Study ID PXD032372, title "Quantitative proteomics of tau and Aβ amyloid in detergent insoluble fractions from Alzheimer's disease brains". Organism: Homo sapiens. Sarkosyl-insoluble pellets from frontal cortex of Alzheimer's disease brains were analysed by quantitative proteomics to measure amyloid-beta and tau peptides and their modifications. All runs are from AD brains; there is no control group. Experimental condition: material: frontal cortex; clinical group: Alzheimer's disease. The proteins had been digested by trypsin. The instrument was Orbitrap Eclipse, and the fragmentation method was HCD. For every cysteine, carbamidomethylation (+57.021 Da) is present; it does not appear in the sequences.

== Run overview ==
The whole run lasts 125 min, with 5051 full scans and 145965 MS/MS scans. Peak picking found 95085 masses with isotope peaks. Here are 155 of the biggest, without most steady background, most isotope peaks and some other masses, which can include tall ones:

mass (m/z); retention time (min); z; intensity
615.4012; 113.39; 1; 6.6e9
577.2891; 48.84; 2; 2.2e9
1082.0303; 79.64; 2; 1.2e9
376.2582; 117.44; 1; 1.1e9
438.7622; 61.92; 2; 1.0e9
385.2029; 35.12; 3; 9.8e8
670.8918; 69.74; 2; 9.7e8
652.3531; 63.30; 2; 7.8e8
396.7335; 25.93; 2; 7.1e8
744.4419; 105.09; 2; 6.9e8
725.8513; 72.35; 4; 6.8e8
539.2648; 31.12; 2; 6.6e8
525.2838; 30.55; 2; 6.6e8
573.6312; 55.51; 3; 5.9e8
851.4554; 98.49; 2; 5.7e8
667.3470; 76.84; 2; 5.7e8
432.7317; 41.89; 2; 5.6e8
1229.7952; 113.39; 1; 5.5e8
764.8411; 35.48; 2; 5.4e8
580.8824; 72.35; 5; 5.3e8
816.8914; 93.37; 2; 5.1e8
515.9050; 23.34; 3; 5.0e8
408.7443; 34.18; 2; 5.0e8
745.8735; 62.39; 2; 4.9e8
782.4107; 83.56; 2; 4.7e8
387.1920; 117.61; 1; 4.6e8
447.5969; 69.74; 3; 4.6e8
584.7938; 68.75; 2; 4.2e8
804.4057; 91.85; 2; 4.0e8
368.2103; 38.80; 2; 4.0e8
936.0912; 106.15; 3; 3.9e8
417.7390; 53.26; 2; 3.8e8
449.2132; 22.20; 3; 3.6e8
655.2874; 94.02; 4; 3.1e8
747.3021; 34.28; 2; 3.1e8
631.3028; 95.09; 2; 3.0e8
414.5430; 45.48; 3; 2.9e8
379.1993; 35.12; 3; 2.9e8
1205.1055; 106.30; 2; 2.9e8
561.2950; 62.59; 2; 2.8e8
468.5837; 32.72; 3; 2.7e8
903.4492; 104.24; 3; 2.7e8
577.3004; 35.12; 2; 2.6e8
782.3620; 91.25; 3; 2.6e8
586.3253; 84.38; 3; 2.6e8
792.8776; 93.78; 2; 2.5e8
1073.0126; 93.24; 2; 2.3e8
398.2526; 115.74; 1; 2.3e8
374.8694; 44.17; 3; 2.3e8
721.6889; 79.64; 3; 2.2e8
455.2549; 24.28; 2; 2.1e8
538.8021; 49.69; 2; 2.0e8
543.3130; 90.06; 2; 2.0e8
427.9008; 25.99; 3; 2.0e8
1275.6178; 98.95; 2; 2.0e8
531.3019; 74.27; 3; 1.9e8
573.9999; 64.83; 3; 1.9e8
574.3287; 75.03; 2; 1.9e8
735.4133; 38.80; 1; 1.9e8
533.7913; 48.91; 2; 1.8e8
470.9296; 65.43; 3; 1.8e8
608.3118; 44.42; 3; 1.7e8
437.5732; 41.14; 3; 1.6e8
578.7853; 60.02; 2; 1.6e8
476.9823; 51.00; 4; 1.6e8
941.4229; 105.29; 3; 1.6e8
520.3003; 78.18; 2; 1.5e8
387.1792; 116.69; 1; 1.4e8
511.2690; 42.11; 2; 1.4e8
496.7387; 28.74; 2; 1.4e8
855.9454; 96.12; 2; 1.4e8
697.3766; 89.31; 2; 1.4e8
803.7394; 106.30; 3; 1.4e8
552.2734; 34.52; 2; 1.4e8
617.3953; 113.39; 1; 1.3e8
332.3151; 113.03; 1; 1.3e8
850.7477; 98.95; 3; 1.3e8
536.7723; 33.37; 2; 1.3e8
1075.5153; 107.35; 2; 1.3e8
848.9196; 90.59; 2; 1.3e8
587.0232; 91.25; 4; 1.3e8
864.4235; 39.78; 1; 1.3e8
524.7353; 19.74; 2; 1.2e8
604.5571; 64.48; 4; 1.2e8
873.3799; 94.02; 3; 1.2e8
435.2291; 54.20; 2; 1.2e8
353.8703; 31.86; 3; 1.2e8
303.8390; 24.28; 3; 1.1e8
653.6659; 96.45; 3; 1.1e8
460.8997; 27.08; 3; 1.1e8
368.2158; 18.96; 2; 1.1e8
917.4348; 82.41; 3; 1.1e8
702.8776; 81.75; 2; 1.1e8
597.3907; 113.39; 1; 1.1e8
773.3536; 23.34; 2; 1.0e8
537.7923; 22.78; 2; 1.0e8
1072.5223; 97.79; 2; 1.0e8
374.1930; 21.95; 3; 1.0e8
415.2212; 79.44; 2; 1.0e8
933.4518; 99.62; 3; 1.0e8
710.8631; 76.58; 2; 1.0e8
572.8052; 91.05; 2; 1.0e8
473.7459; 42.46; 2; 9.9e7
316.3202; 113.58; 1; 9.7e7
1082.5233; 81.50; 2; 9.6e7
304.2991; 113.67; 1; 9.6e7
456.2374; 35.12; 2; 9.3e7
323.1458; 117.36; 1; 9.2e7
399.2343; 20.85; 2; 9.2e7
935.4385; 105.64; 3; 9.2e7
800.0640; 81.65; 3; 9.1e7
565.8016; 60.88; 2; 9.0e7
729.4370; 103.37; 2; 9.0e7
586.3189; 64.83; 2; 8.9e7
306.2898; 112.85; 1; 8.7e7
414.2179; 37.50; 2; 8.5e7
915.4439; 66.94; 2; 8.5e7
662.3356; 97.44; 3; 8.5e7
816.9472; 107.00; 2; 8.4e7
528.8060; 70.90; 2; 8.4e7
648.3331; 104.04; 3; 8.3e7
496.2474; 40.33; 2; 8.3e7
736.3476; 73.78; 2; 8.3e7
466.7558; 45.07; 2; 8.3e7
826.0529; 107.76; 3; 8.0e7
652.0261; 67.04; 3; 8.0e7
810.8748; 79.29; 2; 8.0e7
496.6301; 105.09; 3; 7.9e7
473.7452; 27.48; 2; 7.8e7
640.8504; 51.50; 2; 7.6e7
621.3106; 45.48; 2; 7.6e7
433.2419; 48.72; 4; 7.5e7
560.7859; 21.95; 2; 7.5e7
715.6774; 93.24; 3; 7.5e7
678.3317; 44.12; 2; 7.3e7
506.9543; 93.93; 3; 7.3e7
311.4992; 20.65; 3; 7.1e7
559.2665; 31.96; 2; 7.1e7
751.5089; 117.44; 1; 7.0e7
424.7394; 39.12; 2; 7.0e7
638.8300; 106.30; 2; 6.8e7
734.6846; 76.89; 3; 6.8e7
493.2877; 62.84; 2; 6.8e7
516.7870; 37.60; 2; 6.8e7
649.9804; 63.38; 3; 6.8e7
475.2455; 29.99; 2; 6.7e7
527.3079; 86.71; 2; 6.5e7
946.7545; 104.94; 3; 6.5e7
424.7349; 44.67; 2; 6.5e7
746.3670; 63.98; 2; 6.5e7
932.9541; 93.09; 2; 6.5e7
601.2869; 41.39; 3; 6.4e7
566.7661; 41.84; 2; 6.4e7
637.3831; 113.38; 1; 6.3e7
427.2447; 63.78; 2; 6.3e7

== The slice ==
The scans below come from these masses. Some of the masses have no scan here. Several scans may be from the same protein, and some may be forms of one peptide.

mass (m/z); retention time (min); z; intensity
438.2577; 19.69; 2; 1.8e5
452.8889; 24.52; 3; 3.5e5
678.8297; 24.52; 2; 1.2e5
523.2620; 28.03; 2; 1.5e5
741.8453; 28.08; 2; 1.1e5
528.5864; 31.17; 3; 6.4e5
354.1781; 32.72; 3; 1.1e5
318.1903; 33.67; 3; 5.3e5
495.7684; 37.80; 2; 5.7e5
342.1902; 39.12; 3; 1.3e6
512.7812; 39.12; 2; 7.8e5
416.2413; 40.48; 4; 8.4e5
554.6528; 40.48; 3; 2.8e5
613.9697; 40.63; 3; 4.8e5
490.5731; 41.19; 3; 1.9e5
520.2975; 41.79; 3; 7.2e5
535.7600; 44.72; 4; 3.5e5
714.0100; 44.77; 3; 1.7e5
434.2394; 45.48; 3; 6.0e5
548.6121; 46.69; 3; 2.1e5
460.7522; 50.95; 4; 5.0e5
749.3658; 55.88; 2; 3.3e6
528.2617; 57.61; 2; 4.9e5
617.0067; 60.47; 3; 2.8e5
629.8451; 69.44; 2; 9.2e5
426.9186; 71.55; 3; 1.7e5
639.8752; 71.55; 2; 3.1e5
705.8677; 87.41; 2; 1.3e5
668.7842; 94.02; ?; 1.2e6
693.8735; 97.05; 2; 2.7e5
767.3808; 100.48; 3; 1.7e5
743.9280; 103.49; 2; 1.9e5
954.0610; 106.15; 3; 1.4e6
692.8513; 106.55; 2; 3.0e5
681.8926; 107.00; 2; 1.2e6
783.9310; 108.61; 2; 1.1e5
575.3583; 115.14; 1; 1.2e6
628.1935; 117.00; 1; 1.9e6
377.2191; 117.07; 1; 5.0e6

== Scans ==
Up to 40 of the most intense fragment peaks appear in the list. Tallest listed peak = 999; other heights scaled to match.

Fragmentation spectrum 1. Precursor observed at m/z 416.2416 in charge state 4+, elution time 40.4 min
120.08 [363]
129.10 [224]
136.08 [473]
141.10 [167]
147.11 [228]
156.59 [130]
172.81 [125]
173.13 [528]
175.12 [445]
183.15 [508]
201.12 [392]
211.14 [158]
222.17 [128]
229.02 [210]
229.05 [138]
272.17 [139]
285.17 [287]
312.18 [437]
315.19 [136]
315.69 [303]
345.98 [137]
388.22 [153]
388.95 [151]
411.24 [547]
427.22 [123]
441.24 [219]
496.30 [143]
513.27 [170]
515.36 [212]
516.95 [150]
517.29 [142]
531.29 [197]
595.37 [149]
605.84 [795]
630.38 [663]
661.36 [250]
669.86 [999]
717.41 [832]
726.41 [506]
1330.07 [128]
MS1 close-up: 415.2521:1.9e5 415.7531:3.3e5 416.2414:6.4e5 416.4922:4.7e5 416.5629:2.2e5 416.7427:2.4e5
Labelled peaks: {"y12++": 669.86, "y11++": 605.84, "y3": 411.24, "a2": 183.15, "y13++": 726.41, "y1": 175.12, "y2": 312.18, "y12-NH3++": 661.36, "b2": 211.14, "y14+++": 516.95, "y5": 595.37, "y2++": 156.59}
Proposed sequence: LPLQSSRPTSALVHR, probability 99%

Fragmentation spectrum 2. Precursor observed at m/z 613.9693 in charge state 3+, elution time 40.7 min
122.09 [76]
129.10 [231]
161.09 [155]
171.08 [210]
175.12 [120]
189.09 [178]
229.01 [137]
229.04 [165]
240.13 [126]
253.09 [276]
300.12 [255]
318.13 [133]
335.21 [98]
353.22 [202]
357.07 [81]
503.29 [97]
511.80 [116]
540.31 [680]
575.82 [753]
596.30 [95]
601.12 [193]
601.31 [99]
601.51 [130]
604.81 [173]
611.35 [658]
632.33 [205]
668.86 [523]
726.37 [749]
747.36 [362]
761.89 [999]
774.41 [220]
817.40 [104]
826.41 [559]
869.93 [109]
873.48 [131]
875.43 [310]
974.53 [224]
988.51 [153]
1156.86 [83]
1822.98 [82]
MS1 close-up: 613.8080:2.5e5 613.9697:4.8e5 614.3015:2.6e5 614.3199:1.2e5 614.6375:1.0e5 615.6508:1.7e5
Labelled peaks: {"y17++": 761.89, "y13++": 575.82, "y16++": 726.37, "y12++": 540.31, "y14++": 611.35, "y18++": 826.41, "y15++": 668.86, "b3-H2O": 300.12, "b2-H2O": 171.08, "b2": 189.09, "a2": 161.09, "b3": 318.13, "y1": 175.12, "y11++": 511.80, "y19++": 869.93, "y18-H2O++": 817.40}
Proposed sequence: TSEADDAAGAAAAAARPAPR, probability 99%

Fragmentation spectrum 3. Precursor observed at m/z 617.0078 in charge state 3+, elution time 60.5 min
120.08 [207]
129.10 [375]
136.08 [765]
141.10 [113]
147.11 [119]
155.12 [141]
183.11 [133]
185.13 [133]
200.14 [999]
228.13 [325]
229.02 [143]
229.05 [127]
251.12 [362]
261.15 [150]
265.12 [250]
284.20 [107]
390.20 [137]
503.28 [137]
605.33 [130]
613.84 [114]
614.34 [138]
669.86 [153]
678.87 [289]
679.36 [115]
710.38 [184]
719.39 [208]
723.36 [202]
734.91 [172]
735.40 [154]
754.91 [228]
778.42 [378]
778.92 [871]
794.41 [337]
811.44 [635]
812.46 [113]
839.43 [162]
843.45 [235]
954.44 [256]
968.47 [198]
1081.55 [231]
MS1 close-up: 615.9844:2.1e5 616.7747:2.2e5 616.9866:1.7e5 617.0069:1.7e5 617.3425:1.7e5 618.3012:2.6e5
Labelled peaks: {"a2": 200.14, "y14++": 811.44, "y1-H2O": 129.10, "b2": 228.13, "b15-NH3++": 843.45, "y9": 1081.55, "y13++": 754.91, "y12++": 719.39, "immonium F": 120.08, "y8": 968.47, "y6": 710.38, "y7": 839.43, "y11++": 669.86, "b11++ isotope": 614.34, "int LA": 185.13, "y10++": 605.33, "y1": 147.11, "b11++": 613.84, "int LAV": 284.20}
Proposed sequence: NILAVEKLEESSFNKK, probability 99%

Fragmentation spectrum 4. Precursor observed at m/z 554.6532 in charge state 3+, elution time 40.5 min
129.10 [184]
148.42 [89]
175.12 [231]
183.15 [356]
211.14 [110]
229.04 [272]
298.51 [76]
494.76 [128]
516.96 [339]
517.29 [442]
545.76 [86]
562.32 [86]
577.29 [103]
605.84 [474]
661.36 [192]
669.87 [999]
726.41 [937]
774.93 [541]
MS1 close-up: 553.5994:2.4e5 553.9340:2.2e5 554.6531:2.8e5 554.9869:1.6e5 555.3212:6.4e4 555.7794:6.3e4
The same neutral mass as scan 1, at another charge and at about the same time. Shared peaks include that scan's b2, y1, y11++, y12++, y13++ and y14+++.
Labelled peaks: {"y12++": 669.87, "y13++": 726.41, "y14++": 774.93, "y11++": 605.84, "y14+++ isotope": 517.29, "a2": 183.15, "y14+++": 516.96, "y1": 175.12, "y12-NH3++": 661.36, "b2": 211.14, "y10++": 562.32}
Proposed sequence: LPLQSSRPTSALVHR, probability 90%

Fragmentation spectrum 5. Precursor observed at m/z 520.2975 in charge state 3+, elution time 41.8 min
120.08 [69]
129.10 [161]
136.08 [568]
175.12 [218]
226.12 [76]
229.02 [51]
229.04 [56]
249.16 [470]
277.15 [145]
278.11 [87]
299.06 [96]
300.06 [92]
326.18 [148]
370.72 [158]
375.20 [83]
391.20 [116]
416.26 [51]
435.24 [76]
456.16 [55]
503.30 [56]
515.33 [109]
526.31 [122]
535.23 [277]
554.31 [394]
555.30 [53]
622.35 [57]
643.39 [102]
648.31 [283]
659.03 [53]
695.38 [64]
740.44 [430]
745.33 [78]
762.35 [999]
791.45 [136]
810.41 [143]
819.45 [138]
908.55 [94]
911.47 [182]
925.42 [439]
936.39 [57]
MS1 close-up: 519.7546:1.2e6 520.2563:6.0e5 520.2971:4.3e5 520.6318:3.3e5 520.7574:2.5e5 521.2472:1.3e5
Labelled peaks: {"y6": 740.44, "b5": 554.31, "y1": 175.12, "y6++": 370.72, "b6++": 326.18, "b8": 819.45, "a8": 791.45, "a5": 526.31, "y4": 515.33, "y5": 643.39, "y3": 416.26}
Proposed sequence: QRPTAPPAPQVLQR, probability 99%

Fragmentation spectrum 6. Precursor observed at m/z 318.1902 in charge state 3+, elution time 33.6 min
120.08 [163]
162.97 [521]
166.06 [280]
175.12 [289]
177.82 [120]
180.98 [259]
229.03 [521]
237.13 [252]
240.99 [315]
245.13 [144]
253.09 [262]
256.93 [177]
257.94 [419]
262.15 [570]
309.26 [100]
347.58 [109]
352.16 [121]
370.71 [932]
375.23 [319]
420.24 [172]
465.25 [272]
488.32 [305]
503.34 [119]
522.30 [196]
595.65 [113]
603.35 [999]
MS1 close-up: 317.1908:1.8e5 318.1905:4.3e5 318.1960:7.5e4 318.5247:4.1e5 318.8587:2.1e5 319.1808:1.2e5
Labelled peaks: {"y5": 603.35, "y6++": 370.71, "y2": 262.15, "y3": 375.23, "y4": 488.32, "y1": 175.12, "b4": 465.25, "int HD": 253.09, "int VH": 237.13, "y7++": 420.24, "y2-NH3": 245.13, "int VHD": 352.16}
Proposed sequence: IVHDLISR, probability 99%

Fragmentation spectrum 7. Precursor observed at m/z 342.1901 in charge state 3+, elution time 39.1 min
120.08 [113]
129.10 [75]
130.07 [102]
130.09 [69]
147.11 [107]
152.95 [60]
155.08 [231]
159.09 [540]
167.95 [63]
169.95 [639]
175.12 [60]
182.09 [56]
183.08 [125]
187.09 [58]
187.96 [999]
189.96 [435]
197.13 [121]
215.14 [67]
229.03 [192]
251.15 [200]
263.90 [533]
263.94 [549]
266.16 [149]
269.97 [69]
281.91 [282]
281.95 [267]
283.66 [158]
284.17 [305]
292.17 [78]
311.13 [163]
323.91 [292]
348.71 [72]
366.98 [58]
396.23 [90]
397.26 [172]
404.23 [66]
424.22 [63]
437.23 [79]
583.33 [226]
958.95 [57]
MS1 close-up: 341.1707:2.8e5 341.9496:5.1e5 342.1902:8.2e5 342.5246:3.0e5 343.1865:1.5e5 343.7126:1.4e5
Labelled peaks: {"immonium W": 159.09, "y2": 284.17, "y4": 583.33, "y3": 397.26, "b3-H2O": 311.13, "y4-NH3++": 283.66, "y2-H2O": 266.16, "b2-NH3": 183.08, "y1": 147.11, "int WLH": 437.23, "y4++": 292.17, "y1-H2O": 129.10, "y5++": 348.71, "y1-NH3": 130.09, "y6-H2O++": 404.23, "b4-H2O": 424.22, "b2-H2O": 182.09}
Proposed sequence: QAEIWLHK, probability 99%

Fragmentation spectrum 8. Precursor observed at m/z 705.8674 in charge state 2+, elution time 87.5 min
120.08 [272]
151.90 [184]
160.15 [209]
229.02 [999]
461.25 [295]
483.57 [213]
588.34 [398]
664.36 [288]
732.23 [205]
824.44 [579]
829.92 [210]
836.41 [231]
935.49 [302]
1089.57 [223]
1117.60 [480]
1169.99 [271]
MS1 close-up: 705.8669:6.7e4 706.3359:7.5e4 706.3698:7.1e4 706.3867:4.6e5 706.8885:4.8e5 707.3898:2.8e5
Labelled peaks: {"y9": 935.49, "y6": 664.36, "immonium F": 120.08, "y8": 836.41}
Proposed sequence: GFTAVVGDFGLAEK, probability 60%

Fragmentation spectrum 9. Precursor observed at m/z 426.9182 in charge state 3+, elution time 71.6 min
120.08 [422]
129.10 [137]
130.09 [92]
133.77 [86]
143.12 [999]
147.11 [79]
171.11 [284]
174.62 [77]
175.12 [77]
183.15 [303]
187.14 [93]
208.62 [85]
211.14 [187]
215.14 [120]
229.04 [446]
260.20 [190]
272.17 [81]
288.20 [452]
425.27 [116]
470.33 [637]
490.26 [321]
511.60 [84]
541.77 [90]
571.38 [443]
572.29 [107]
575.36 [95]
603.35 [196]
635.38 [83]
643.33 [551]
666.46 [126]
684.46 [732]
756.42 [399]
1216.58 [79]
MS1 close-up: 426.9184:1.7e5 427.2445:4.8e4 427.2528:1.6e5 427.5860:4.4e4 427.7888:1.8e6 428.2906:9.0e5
Labelled peaks: {"y2": 288.20, "immonium F": 120.08, "y4": 490.26, "y5": 603.35, "b5": 575.36, "y1": 175.12}
Proposed sequence: KLVSFTLSDLR, probability 99%

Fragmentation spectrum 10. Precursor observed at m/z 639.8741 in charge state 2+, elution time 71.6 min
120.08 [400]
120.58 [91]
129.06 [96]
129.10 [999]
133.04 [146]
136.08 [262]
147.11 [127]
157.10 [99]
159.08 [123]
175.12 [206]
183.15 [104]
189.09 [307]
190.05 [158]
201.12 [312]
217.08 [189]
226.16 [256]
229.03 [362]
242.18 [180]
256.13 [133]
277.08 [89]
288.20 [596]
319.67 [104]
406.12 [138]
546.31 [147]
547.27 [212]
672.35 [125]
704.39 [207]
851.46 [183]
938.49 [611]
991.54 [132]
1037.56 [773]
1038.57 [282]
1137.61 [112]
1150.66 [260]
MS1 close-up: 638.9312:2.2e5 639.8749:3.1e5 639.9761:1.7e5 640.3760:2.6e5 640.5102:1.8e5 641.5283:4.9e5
Labelled peaks: {"y9": 1037.56, "y8": 938.49, "y2": 288.20, "immonium F": 120.08, "int LS": 201.12, "y10": 1150.66, "y6": 704.39, "y1": 175.12, "y7": 851.46, "b2": 242.18, "b9": 991.54}
Proposed sequence: KLVSFTLSDLR, probability 99%

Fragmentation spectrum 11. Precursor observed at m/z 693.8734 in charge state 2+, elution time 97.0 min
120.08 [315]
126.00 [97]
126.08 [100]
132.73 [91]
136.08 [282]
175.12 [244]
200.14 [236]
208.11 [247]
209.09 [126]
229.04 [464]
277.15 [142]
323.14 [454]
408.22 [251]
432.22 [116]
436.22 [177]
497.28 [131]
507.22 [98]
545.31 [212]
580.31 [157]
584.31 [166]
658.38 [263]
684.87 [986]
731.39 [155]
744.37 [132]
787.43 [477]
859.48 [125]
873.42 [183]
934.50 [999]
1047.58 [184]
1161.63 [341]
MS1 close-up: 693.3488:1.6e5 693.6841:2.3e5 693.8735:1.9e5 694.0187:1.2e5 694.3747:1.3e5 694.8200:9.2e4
Labelled peaks: {"y7": 934.50, "precursor-H2O++": 684.87, "y6": 787.43, "b3-NH3": 323.14, "y9": 1161.63, "immonium F": 120.08, "y5": 658.38, "b2-H2O": 208.11, "y1": 175.12, "y4": 545.31, "y8": 1047.58, "b4-NH3": 436.22, "b2-NH3": 209.09, "y3": 432.22}
Proposed sequence: QPNIFEILQER, probability 99%

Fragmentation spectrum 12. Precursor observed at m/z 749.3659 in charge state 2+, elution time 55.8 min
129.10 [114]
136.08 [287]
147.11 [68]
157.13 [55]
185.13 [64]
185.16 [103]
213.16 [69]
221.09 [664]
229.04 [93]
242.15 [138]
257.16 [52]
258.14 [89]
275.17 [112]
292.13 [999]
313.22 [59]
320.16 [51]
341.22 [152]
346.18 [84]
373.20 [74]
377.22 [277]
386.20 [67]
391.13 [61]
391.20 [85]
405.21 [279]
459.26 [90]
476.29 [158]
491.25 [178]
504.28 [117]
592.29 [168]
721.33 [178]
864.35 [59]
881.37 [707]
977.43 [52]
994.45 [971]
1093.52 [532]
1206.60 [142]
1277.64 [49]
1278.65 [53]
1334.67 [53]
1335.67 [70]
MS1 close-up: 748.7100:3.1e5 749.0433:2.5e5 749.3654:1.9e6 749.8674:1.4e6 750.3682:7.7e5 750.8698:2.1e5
Labelled peaks: {"b3": 292.13, "y8": 994.45, "y7": 881.37, "b2": 221.09, "y9": 1093.52, "immonium Y": 136.08, "b4": 405.21, "a4": 377.22, "y4": 491.25, "y6": 721.33, "y5": 592.29, "a5": 476.29, "int GALV": 341.22, "y10": 1206.60, "int GAL": 242.15, "b5": 504.28, "y1-H2O": 129.10, "y2": 275.17, "int LV-CO": 185.16, "y2-NH3": 258.14, "y12 isotope": 1335.67, "int LV": 213.16, "y1": 147.11, "y3-H2O": 386.20, "int AL": 185.13, "int CET": 391.13, "y7-NH3": 864.35, "int AL-CO": 157.13, "y11 isotope": 1278.65, "y12": 1334.67, "y8-NH3": 977.43, "y2-H2O": 257.16, "y11": 1277.64}
Proposed sequence: YGALVICETSEQK, probability 99%

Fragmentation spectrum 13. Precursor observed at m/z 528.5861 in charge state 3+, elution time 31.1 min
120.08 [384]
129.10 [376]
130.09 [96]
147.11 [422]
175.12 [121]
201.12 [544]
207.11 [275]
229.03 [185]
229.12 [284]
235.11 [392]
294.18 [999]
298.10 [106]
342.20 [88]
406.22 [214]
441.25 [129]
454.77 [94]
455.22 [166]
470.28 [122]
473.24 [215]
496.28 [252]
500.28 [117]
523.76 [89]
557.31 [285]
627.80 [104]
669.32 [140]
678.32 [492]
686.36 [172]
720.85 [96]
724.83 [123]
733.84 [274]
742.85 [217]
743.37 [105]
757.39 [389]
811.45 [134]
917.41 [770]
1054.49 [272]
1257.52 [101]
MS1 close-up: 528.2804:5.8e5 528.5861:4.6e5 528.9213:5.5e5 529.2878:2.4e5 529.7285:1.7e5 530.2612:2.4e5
Labelled peaks: {"y8": 917.41, "a2": 201.12, "y12++": 678.32, "y7": 757.39, "y5": 557.31, "b2": 229.12, "y13-H2O++": 733.84, "y9": 1054.49, "y13++": 742.85, "y6": 686.36, "y6-NH3": 669.32, "y4": 470.28, "y1": 175.12, "int HC": 298.10, "y11++": 627.80}
Proposed sequence: VETSLHCAESPTPR, probability 99%

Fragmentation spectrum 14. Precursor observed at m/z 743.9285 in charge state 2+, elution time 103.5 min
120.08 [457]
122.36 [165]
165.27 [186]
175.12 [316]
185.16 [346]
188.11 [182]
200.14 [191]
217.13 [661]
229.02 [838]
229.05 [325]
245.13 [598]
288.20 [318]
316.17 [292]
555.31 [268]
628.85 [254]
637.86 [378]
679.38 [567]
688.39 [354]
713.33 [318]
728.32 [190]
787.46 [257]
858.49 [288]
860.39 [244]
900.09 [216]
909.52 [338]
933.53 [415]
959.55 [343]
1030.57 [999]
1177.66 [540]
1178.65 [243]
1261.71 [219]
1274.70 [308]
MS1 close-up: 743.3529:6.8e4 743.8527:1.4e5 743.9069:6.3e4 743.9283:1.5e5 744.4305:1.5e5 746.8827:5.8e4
Labelled peaks: {"y10": 1030.57, "y11": 1177.66, "immonium F": 120.08, "y12++": 637.86, "y6": 688.39, "a2": 185.16, "y9": 959.55, "y12": 1274.70, "int PFA": 316.17, "y8": 858.49, "y7": 787.46, "y12-H2O++": 628.85}
Proposed sequence: LVPFATAVAELDLK, probability 99%

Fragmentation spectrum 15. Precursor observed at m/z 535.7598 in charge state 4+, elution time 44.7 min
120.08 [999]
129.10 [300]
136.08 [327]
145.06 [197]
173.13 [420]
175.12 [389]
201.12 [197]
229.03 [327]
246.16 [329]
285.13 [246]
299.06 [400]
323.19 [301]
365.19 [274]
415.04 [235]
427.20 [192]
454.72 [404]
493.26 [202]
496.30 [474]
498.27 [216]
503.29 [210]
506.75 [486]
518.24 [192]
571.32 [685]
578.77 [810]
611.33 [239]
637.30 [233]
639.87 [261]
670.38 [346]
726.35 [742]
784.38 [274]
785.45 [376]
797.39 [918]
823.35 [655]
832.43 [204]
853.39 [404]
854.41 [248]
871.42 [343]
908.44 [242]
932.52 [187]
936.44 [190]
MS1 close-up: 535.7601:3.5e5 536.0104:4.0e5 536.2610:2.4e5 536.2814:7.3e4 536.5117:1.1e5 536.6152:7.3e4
Labelled peaks: {"immonium F": 120.08, "y7": 797.39, "y11++": 578.77, "y6": 726.35, "y9++": 506.75, "y4": 496.30, "int SL-CO": 173.13, "y8-NH3++": 454.72, "b8-H2O": 853.39, "y1": 175.12, "b8": 871.42, "y2": 246.16, "b3": 365.19, "b7": 784.38, "y5": 611.33, "b6": 637.30, "b4": 493.26, "int SG": 145.06, "int SL": 201.12, "b8-H2O++": 427.20}
Proposed sequence: NLHQSGFSLSGSQADDHIAR, probability 99%

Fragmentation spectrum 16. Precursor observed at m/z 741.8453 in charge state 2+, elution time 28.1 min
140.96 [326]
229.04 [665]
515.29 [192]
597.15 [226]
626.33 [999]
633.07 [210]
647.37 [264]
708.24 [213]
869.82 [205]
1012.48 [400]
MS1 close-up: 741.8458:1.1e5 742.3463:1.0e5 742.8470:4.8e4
Labelled peaks: {"y6": 626.33, "y9": 1012.48}
Proposed sequence: VGGEGAEEQPPGAER, probability 60%

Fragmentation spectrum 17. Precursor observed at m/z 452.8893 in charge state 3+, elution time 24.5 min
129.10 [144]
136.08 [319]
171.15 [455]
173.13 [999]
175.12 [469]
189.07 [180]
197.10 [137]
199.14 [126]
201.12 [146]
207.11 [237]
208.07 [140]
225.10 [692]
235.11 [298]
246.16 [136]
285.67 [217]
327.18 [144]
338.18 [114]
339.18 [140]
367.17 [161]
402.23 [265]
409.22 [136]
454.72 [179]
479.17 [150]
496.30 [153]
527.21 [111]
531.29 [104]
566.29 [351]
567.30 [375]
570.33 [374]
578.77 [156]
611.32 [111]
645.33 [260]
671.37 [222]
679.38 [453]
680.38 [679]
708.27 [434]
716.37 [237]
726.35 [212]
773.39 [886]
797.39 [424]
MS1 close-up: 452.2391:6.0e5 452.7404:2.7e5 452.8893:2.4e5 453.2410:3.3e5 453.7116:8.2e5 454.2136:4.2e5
Against scan 15, the neutral mass is about 783.36 Da lighter. Shared peaks include that scan's y1, y2, y4, y6, y7 and y11++.
Labelled peaks: {"a2": 173.13, "y1": 175.12, "y7": 797.39, "y6": 726.35, "y8-NH3++": 454.72, "y11++": 578.77, "y4": 496.30, "b2": 201.12, "y2": 246.16}
Proposed sequence: SLSGSQADDHIAR, probability 99%

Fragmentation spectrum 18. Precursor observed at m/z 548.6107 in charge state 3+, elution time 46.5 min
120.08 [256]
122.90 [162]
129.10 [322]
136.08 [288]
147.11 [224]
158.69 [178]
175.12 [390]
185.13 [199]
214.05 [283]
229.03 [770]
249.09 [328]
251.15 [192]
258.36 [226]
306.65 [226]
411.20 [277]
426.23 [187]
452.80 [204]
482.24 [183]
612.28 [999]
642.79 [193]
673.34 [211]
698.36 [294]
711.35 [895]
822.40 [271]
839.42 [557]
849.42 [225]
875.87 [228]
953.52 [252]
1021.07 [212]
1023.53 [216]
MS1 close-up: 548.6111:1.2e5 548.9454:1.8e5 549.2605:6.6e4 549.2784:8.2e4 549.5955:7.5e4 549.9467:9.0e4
Labelled peaks: {"y6": 612.28, "y7": 711.35, "y8": 839.42, "y1": 175.12, "b2": 249.09, "y14++": 698.36, "y8-H2O++": 411.20, "y8-NH3": 822.40, "y6++": 306.65, "y10": 1023.53, "int LA": 185.13}
Proposed sequence: TM[Oxidation]TSLAALQVGGHGER, probability 90%

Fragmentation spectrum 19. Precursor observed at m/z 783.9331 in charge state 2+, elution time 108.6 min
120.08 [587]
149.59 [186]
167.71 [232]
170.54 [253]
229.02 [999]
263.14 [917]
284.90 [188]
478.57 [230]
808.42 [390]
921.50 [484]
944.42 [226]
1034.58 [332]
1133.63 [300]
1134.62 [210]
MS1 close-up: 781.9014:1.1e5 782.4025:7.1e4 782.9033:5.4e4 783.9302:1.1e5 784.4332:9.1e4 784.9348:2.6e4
Labelled peaks: {"y2": 263.14, "immonium F": 120.08, "b8": 921.50, "b7": 808.42, "b9": 1034.58}
Proposed sequence: HLDLSELILVGNPF, probability 90%

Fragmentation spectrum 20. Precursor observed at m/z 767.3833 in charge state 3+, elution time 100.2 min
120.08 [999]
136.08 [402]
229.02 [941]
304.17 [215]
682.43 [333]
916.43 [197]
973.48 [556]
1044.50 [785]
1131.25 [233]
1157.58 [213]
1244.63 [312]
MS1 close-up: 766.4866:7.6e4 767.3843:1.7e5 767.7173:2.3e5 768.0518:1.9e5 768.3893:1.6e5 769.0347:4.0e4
Labelled peaks: {"immonium F": 120.08, "y9": 1044.50, "y8": 973.48, "immonium Y": 136.08, "y11": 1244.63, "b3": 304.17, "y10": 1157.58}
Proposed sequence: VGFYVNTFQSIAGLEENFHK, probability 90%

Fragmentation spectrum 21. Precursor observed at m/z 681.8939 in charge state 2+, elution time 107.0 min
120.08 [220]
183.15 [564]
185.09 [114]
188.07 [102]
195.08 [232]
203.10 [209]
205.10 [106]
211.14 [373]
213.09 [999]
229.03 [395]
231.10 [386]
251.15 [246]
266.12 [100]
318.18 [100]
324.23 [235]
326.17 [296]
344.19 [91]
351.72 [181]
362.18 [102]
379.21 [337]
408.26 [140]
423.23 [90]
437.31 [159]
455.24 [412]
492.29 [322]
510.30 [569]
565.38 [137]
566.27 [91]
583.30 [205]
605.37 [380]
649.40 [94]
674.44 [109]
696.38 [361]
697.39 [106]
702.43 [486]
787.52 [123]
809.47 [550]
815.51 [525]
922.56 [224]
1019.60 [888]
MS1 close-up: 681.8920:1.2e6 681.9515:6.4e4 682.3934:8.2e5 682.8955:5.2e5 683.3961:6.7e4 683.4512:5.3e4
Labelled peaks: {"b2-H2O": 213.09, "y8": 1019.60, "y8++": 510.30, "int LP-CO": 183.15, "y6": 809.47, "int PLLLQH": 702.43, "y3": 455.24, "b2": 231.10, "int LP": 211.14, "y5": 696.38, "int LQH": 379.21, "int LLQH": 492.29, "b3-H2O": 326.17, "int HL": 251.15, "int LPL": 324.23, "y7": 922.56, "a2": 203.10, "y4": 583.30, "int LPLL": 437.31, "y1": 205.10, "y2": 318.18, "int QH": 266.12, "y4-NH3": 566.27, "b4-H2O": 423.23}
Proposed sequence: ETLPLLLQHLW, probability 99%

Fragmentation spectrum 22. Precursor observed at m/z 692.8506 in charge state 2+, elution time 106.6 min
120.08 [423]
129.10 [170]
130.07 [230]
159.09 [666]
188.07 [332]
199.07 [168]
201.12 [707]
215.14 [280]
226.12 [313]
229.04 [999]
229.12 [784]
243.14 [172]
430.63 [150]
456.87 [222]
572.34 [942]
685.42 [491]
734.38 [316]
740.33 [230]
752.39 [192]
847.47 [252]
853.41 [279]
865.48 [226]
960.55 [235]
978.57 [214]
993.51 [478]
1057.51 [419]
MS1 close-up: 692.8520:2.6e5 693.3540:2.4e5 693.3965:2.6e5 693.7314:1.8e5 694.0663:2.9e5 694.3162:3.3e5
Labelled peaks: {"b2": 229.12, "a2": 201.12, "y9-CH4SO": 993.51, "immonium F": 120.08, "y9": 1057.51, "y7": 853.41, "y6": 740.33, "y1-H2O": 129.10}
Proposed sequence: DLVGFLNM[Oxidation]FANK, probability 90%

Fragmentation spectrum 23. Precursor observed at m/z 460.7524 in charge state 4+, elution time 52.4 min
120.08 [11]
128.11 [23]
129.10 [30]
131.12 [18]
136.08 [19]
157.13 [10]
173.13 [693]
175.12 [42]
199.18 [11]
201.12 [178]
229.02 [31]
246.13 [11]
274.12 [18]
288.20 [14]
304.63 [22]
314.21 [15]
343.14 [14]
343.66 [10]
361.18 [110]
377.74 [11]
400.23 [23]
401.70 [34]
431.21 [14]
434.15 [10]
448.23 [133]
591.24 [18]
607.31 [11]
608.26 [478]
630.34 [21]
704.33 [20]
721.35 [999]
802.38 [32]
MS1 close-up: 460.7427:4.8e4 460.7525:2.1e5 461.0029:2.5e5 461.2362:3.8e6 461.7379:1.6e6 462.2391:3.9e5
Labelled peaks: none made
Proposed sequence: none found

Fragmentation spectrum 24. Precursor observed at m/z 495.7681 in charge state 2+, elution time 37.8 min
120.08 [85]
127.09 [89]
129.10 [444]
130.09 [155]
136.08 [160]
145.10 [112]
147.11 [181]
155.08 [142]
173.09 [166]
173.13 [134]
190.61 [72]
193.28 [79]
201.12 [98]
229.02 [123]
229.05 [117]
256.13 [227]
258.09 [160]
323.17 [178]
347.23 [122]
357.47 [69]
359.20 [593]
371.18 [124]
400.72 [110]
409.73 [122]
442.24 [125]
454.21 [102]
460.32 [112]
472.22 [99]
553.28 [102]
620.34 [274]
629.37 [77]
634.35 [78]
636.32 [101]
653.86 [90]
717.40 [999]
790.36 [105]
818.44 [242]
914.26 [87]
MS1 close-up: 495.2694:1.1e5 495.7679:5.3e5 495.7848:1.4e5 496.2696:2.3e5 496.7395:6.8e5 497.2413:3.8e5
Labelled peaks: {"y6": 717.40, "y6++": 359.20, "y1-H2O": 129.10, "y5": 620.34, "y7": 818.44, "b3-H2O": 256.13, "y1": 147.11, "b2": 173.09, "int PC": 258.09, "y1-NH3": 130.09, "b2-H2O": 155.08, "int TV-CO": 173.13, "y3": 347.23, "y7++": 409.73, "y4": 460.32, "a2": 145.10, "y7-H2O++": 400.72, "int TPCI": 472.22, "int TV": 201.12}
Proposed sequence: ATTPCITVK, probability 99%

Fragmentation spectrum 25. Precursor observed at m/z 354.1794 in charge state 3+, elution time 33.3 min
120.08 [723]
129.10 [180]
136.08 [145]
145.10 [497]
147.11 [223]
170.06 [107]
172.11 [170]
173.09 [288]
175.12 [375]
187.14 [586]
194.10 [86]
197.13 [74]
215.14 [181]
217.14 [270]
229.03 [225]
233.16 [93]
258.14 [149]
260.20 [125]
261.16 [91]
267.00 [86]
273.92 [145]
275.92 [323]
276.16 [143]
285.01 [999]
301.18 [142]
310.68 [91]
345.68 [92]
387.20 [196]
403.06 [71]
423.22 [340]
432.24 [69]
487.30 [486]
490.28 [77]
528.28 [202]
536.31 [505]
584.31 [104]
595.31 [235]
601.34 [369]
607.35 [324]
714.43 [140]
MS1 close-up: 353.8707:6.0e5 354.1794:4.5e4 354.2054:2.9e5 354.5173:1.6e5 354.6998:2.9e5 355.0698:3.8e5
Labelled peaks: none made
Proposed sequence: unknown

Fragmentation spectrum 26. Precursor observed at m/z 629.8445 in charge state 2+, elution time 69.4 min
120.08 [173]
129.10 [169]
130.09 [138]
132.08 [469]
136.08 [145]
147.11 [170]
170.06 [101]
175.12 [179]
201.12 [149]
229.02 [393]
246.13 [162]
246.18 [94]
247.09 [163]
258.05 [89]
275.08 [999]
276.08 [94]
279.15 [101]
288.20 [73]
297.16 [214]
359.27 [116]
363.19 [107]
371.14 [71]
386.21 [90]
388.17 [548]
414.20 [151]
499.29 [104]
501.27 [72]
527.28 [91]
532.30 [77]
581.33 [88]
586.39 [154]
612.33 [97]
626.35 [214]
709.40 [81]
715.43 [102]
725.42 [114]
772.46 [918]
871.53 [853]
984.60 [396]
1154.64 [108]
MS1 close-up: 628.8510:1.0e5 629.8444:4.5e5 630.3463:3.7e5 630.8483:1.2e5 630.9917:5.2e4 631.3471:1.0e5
Labelled peaks: {"b2": 275.08, "y7": 772.46, "y8": 871.53, "b3": 388.17, "y9": 984.60, "y1": 147.11, "y1-H2O": 129.10, "a2": 247.09, "y5": 586.39, "int GENL": 414.20, "y1-NH3": 130.09, "y3": 359.27, "y6": 715.43, "y2": 246.18, "b2-NH3": 258.05, "b3-NH3": 371.14}
Proposed sequence: NCLVGENLLVK, probability 99%

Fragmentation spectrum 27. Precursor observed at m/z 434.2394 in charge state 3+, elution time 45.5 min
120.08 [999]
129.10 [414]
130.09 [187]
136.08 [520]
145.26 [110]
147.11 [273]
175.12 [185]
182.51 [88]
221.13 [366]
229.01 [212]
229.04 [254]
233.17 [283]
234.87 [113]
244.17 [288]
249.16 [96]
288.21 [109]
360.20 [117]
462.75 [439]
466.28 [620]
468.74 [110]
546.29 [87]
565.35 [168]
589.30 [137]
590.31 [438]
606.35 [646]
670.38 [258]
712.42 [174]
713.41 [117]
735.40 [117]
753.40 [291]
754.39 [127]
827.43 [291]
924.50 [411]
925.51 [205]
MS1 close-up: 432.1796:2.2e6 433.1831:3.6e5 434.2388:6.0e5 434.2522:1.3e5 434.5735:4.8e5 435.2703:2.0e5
Labelled peaks: {"immonium F": 120.08, "y3": 466.28, "immonium Y": 136.08, "y7++": 462.75, "y7": 924.50, "y6": 827.43, "y1": 175.12, "y5": 712.42, "y4": 565.35, "b5": 589.30, "b3-NH3": 360.20}
Proposed sequence: KTFPDFVYKR, probability 99%

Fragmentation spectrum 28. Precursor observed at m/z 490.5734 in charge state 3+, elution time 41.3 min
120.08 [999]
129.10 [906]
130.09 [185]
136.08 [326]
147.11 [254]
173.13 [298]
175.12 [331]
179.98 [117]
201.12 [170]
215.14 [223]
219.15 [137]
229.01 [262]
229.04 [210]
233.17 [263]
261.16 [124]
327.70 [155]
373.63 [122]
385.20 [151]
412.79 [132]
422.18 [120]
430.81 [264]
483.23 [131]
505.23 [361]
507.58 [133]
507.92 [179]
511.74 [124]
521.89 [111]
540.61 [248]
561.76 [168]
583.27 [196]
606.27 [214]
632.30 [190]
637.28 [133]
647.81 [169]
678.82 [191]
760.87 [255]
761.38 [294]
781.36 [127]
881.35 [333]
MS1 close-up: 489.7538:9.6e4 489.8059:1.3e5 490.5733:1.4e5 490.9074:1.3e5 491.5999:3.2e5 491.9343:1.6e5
Labelled peaks: {"immonium F": 120.08, "y8++": 505.23, "y7": 881.35, "y1": 175.12, "a2": 173.13, "y11++": 678.82, "b2": 201.12, "y5": 637.28, "y3": 422.18}
Proposed sequence: LSFLKEDSQSCR, probability 99%

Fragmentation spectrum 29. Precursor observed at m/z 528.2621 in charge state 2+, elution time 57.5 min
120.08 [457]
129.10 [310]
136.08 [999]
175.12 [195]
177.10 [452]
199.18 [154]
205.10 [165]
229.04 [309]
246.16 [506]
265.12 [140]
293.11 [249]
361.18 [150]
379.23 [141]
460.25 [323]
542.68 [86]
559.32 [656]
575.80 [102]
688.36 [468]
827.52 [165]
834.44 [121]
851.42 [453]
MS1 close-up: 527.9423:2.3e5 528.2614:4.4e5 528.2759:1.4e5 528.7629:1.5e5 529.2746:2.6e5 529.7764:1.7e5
Labelled peaks: {"immonium Y": 136.08, "y5": 559.32, "y2": 246.16, "y6": 688.36, "immonium F": 120.08, "y7": 851.42, "a2": 177.10, "y4": 460.25, "int YE": 293.11, "y1": 175.12, "b2": 205.10, "y3": 361.18, "int YE-CO": 265.12}
Proposed sequence: GFYEVVDAR, probability 99%

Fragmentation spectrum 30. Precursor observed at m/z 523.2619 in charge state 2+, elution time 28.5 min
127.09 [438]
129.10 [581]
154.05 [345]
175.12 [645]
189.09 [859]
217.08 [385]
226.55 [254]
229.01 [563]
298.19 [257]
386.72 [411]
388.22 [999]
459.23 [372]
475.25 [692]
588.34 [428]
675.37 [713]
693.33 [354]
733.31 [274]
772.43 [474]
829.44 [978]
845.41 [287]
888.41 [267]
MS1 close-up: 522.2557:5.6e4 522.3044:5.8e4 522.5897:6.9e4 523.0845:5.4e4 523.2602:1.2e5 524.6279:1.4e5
Labelled peaks: {"y4": 388.22, "y9": 829.44, "a2": 189.09, "y7": 675.37, "y5": 475.25, "y1-H2O": 129.10, "y8": 772.43, "y6": 588.34, "y8++": 386.72, "b2": 217.08}
Proposed sequence: SEGPSLSPSGK, probability 99%

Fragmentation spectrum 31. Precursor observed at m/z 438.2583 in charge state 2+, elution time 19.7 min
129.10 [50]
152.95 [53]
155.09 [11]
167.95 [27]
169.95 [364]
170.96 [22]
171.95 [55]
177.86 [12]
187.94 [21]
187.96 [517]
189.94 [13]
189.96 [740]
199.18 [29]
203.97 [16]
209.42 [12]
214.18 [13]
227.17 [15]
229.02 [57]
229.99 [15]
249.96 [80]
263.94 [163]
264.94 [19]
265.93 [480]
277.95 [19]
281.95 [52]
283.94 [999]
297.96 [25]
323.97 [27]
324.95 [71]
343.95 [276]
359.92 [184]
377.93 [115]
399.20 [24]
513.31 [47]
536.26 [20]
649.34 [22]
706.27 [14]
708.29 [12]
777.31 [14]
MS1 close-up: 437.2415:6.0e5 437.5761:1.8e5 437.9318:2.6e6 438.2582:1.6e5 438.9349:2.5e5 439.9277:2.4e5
Labelled peaks: {"y1-H2O": 129.10, "a2": 199.18, "y3": 399.20, "y5": 649.34, "y4": 536.26, "b2": 227.17}
Proposed sequence: LLLHHDK, probability 90%

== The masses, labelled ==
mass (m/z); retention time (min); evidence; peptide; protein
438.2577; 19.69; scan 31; LLLHHDK; RASA2
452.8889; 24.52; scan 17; SLSGSQADDHIAR; DPYSL4
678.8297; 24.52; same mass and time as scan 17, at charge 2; SLSGSQADDHIAR; DPYSL4
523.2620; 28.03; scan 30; SEGPSLSPSGK; C17orf100
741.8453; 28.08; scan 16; VGGEGAEEQPPGAER (uncertain); PRX, if the peptide is right
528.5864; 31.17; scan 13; VETSLHCAESPTPR; C17orf100
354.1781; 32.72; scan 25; unknown; -
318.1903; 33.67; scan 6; IVHDLISR; MMS19
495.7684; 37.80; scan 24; ATTPCITVK; HECW2
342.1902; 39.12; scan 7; QAEIWLHK; TSFM
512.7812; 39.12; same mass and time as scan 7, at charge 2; QAEIWLHK; TSFM
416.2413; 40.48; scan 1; LPLQSSRPTSALVHR; HECW2
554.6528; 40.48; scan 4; LPLQSSRPTSALVHR; HECW2
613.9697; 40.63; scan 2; TSEADDAAGAAAAAARPAPR; JMY
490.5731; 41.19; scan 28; LSFLKEDSQSCR; MMS19
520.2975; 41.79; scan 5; QRPTAPPAPQVLQR; HECW2
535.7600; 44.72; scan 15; NLHQSGFSLSGSQADDHIAR; DPYSL4
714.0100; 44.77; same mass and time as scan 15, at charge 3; NLHQSGFSLSGSQADDHIAR; DPYSL4
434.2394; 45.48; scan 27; KTFPDFVYKR; DPYSL4
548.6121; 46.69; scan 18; TM[Oxidation]TSLAALQVGGHGER; DGKZ
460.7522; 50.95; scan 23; unknown; -
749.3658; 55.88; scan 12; YGALVICETSEQK; TSFM
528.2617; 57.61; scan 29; GFYEVVDAR; HECW2
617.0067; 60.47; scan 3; NILAVEKLEESSFNKK; RASA2
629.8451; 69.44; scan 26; NCLVGENLLVK; NTRK2
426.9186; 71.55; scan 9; KLVSFTLSDLR; HECW2
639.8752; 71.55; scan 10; KLVSFTLSDLR; HECW2
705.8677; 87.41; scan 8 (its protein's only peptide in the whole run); GFTAVVGDFGLAEK (uncertain); TESK1, if the peptide is right (rests on one peptide)
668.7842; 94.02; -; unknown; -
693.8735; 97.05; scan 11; QPNIFEILQER; HECW2
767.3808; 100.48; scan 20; VGFYVNTFQSIAGLEENFHK; BIN1
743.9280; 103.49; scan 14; LVPFATAVAELDLK; RASA2
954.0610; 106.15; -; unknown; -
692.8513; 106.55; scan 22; DLVGFLNM[Oxidation]FANK; HECW2
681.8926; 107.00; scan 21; ETLPLLLQHLW; MMS19
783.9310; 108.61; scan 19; HLDLSELILVGNPF; NTRK2
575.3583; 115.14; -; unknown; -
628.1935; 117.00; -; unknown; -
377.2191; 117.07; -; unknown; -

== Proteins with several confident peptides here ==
- Scans 1, 4, 5, 9, 10, 11, 22, 24 and 29: 7 peptides of E3 ubiquitin-protein ligase HECW2 (HECW2, Q9P2P5). These scans cover residues 152-160, 183-193, 836-849, 972-983, 1018-1032, 1091-1101 and 1428-1436 of its 1572 residues.
- Scans 3, 14 and 31: 3 peptides of Ras GTPase-activating protein 2 (RASA2, Q15283). These scans cover residues 367-387 and 657-672 of its 850 residues.
- Scans 6, 21 and 28: 3 peptides of MMS19 nucleotide excision repair protein homolog (MMS19, Q96T76). These scans cover residues 196-203, 492-503 and 571-581 of its 1030 residues.
- Scans 7 and 12: 2 peptides of Elongation factor Ts, mitochondrial (TSFM, P43897). These scans cover residues 77-84 and 234-246 of its 325 residues.
- Scans 13 and 30: 2 peptides of Uncharacterized protein C17orf100 (C17orf100, A8MU93). These scans cover residues 48-58 and 92-105 of its 118 residues.
- Scans 15, 17 and 27: 3 peptides of Dihydropyrimidinase-related protein 4 (DPYSL4, O14531). These scans cover residues 472-481 and 533-552 of its 572 residues.
- Scans 19 and 26: 2 peptides of BDNF/NT-3 growth factors receptor (NTRK2, Q16620). These scans cover residues 137-150 and 681-691 of its 822 residues.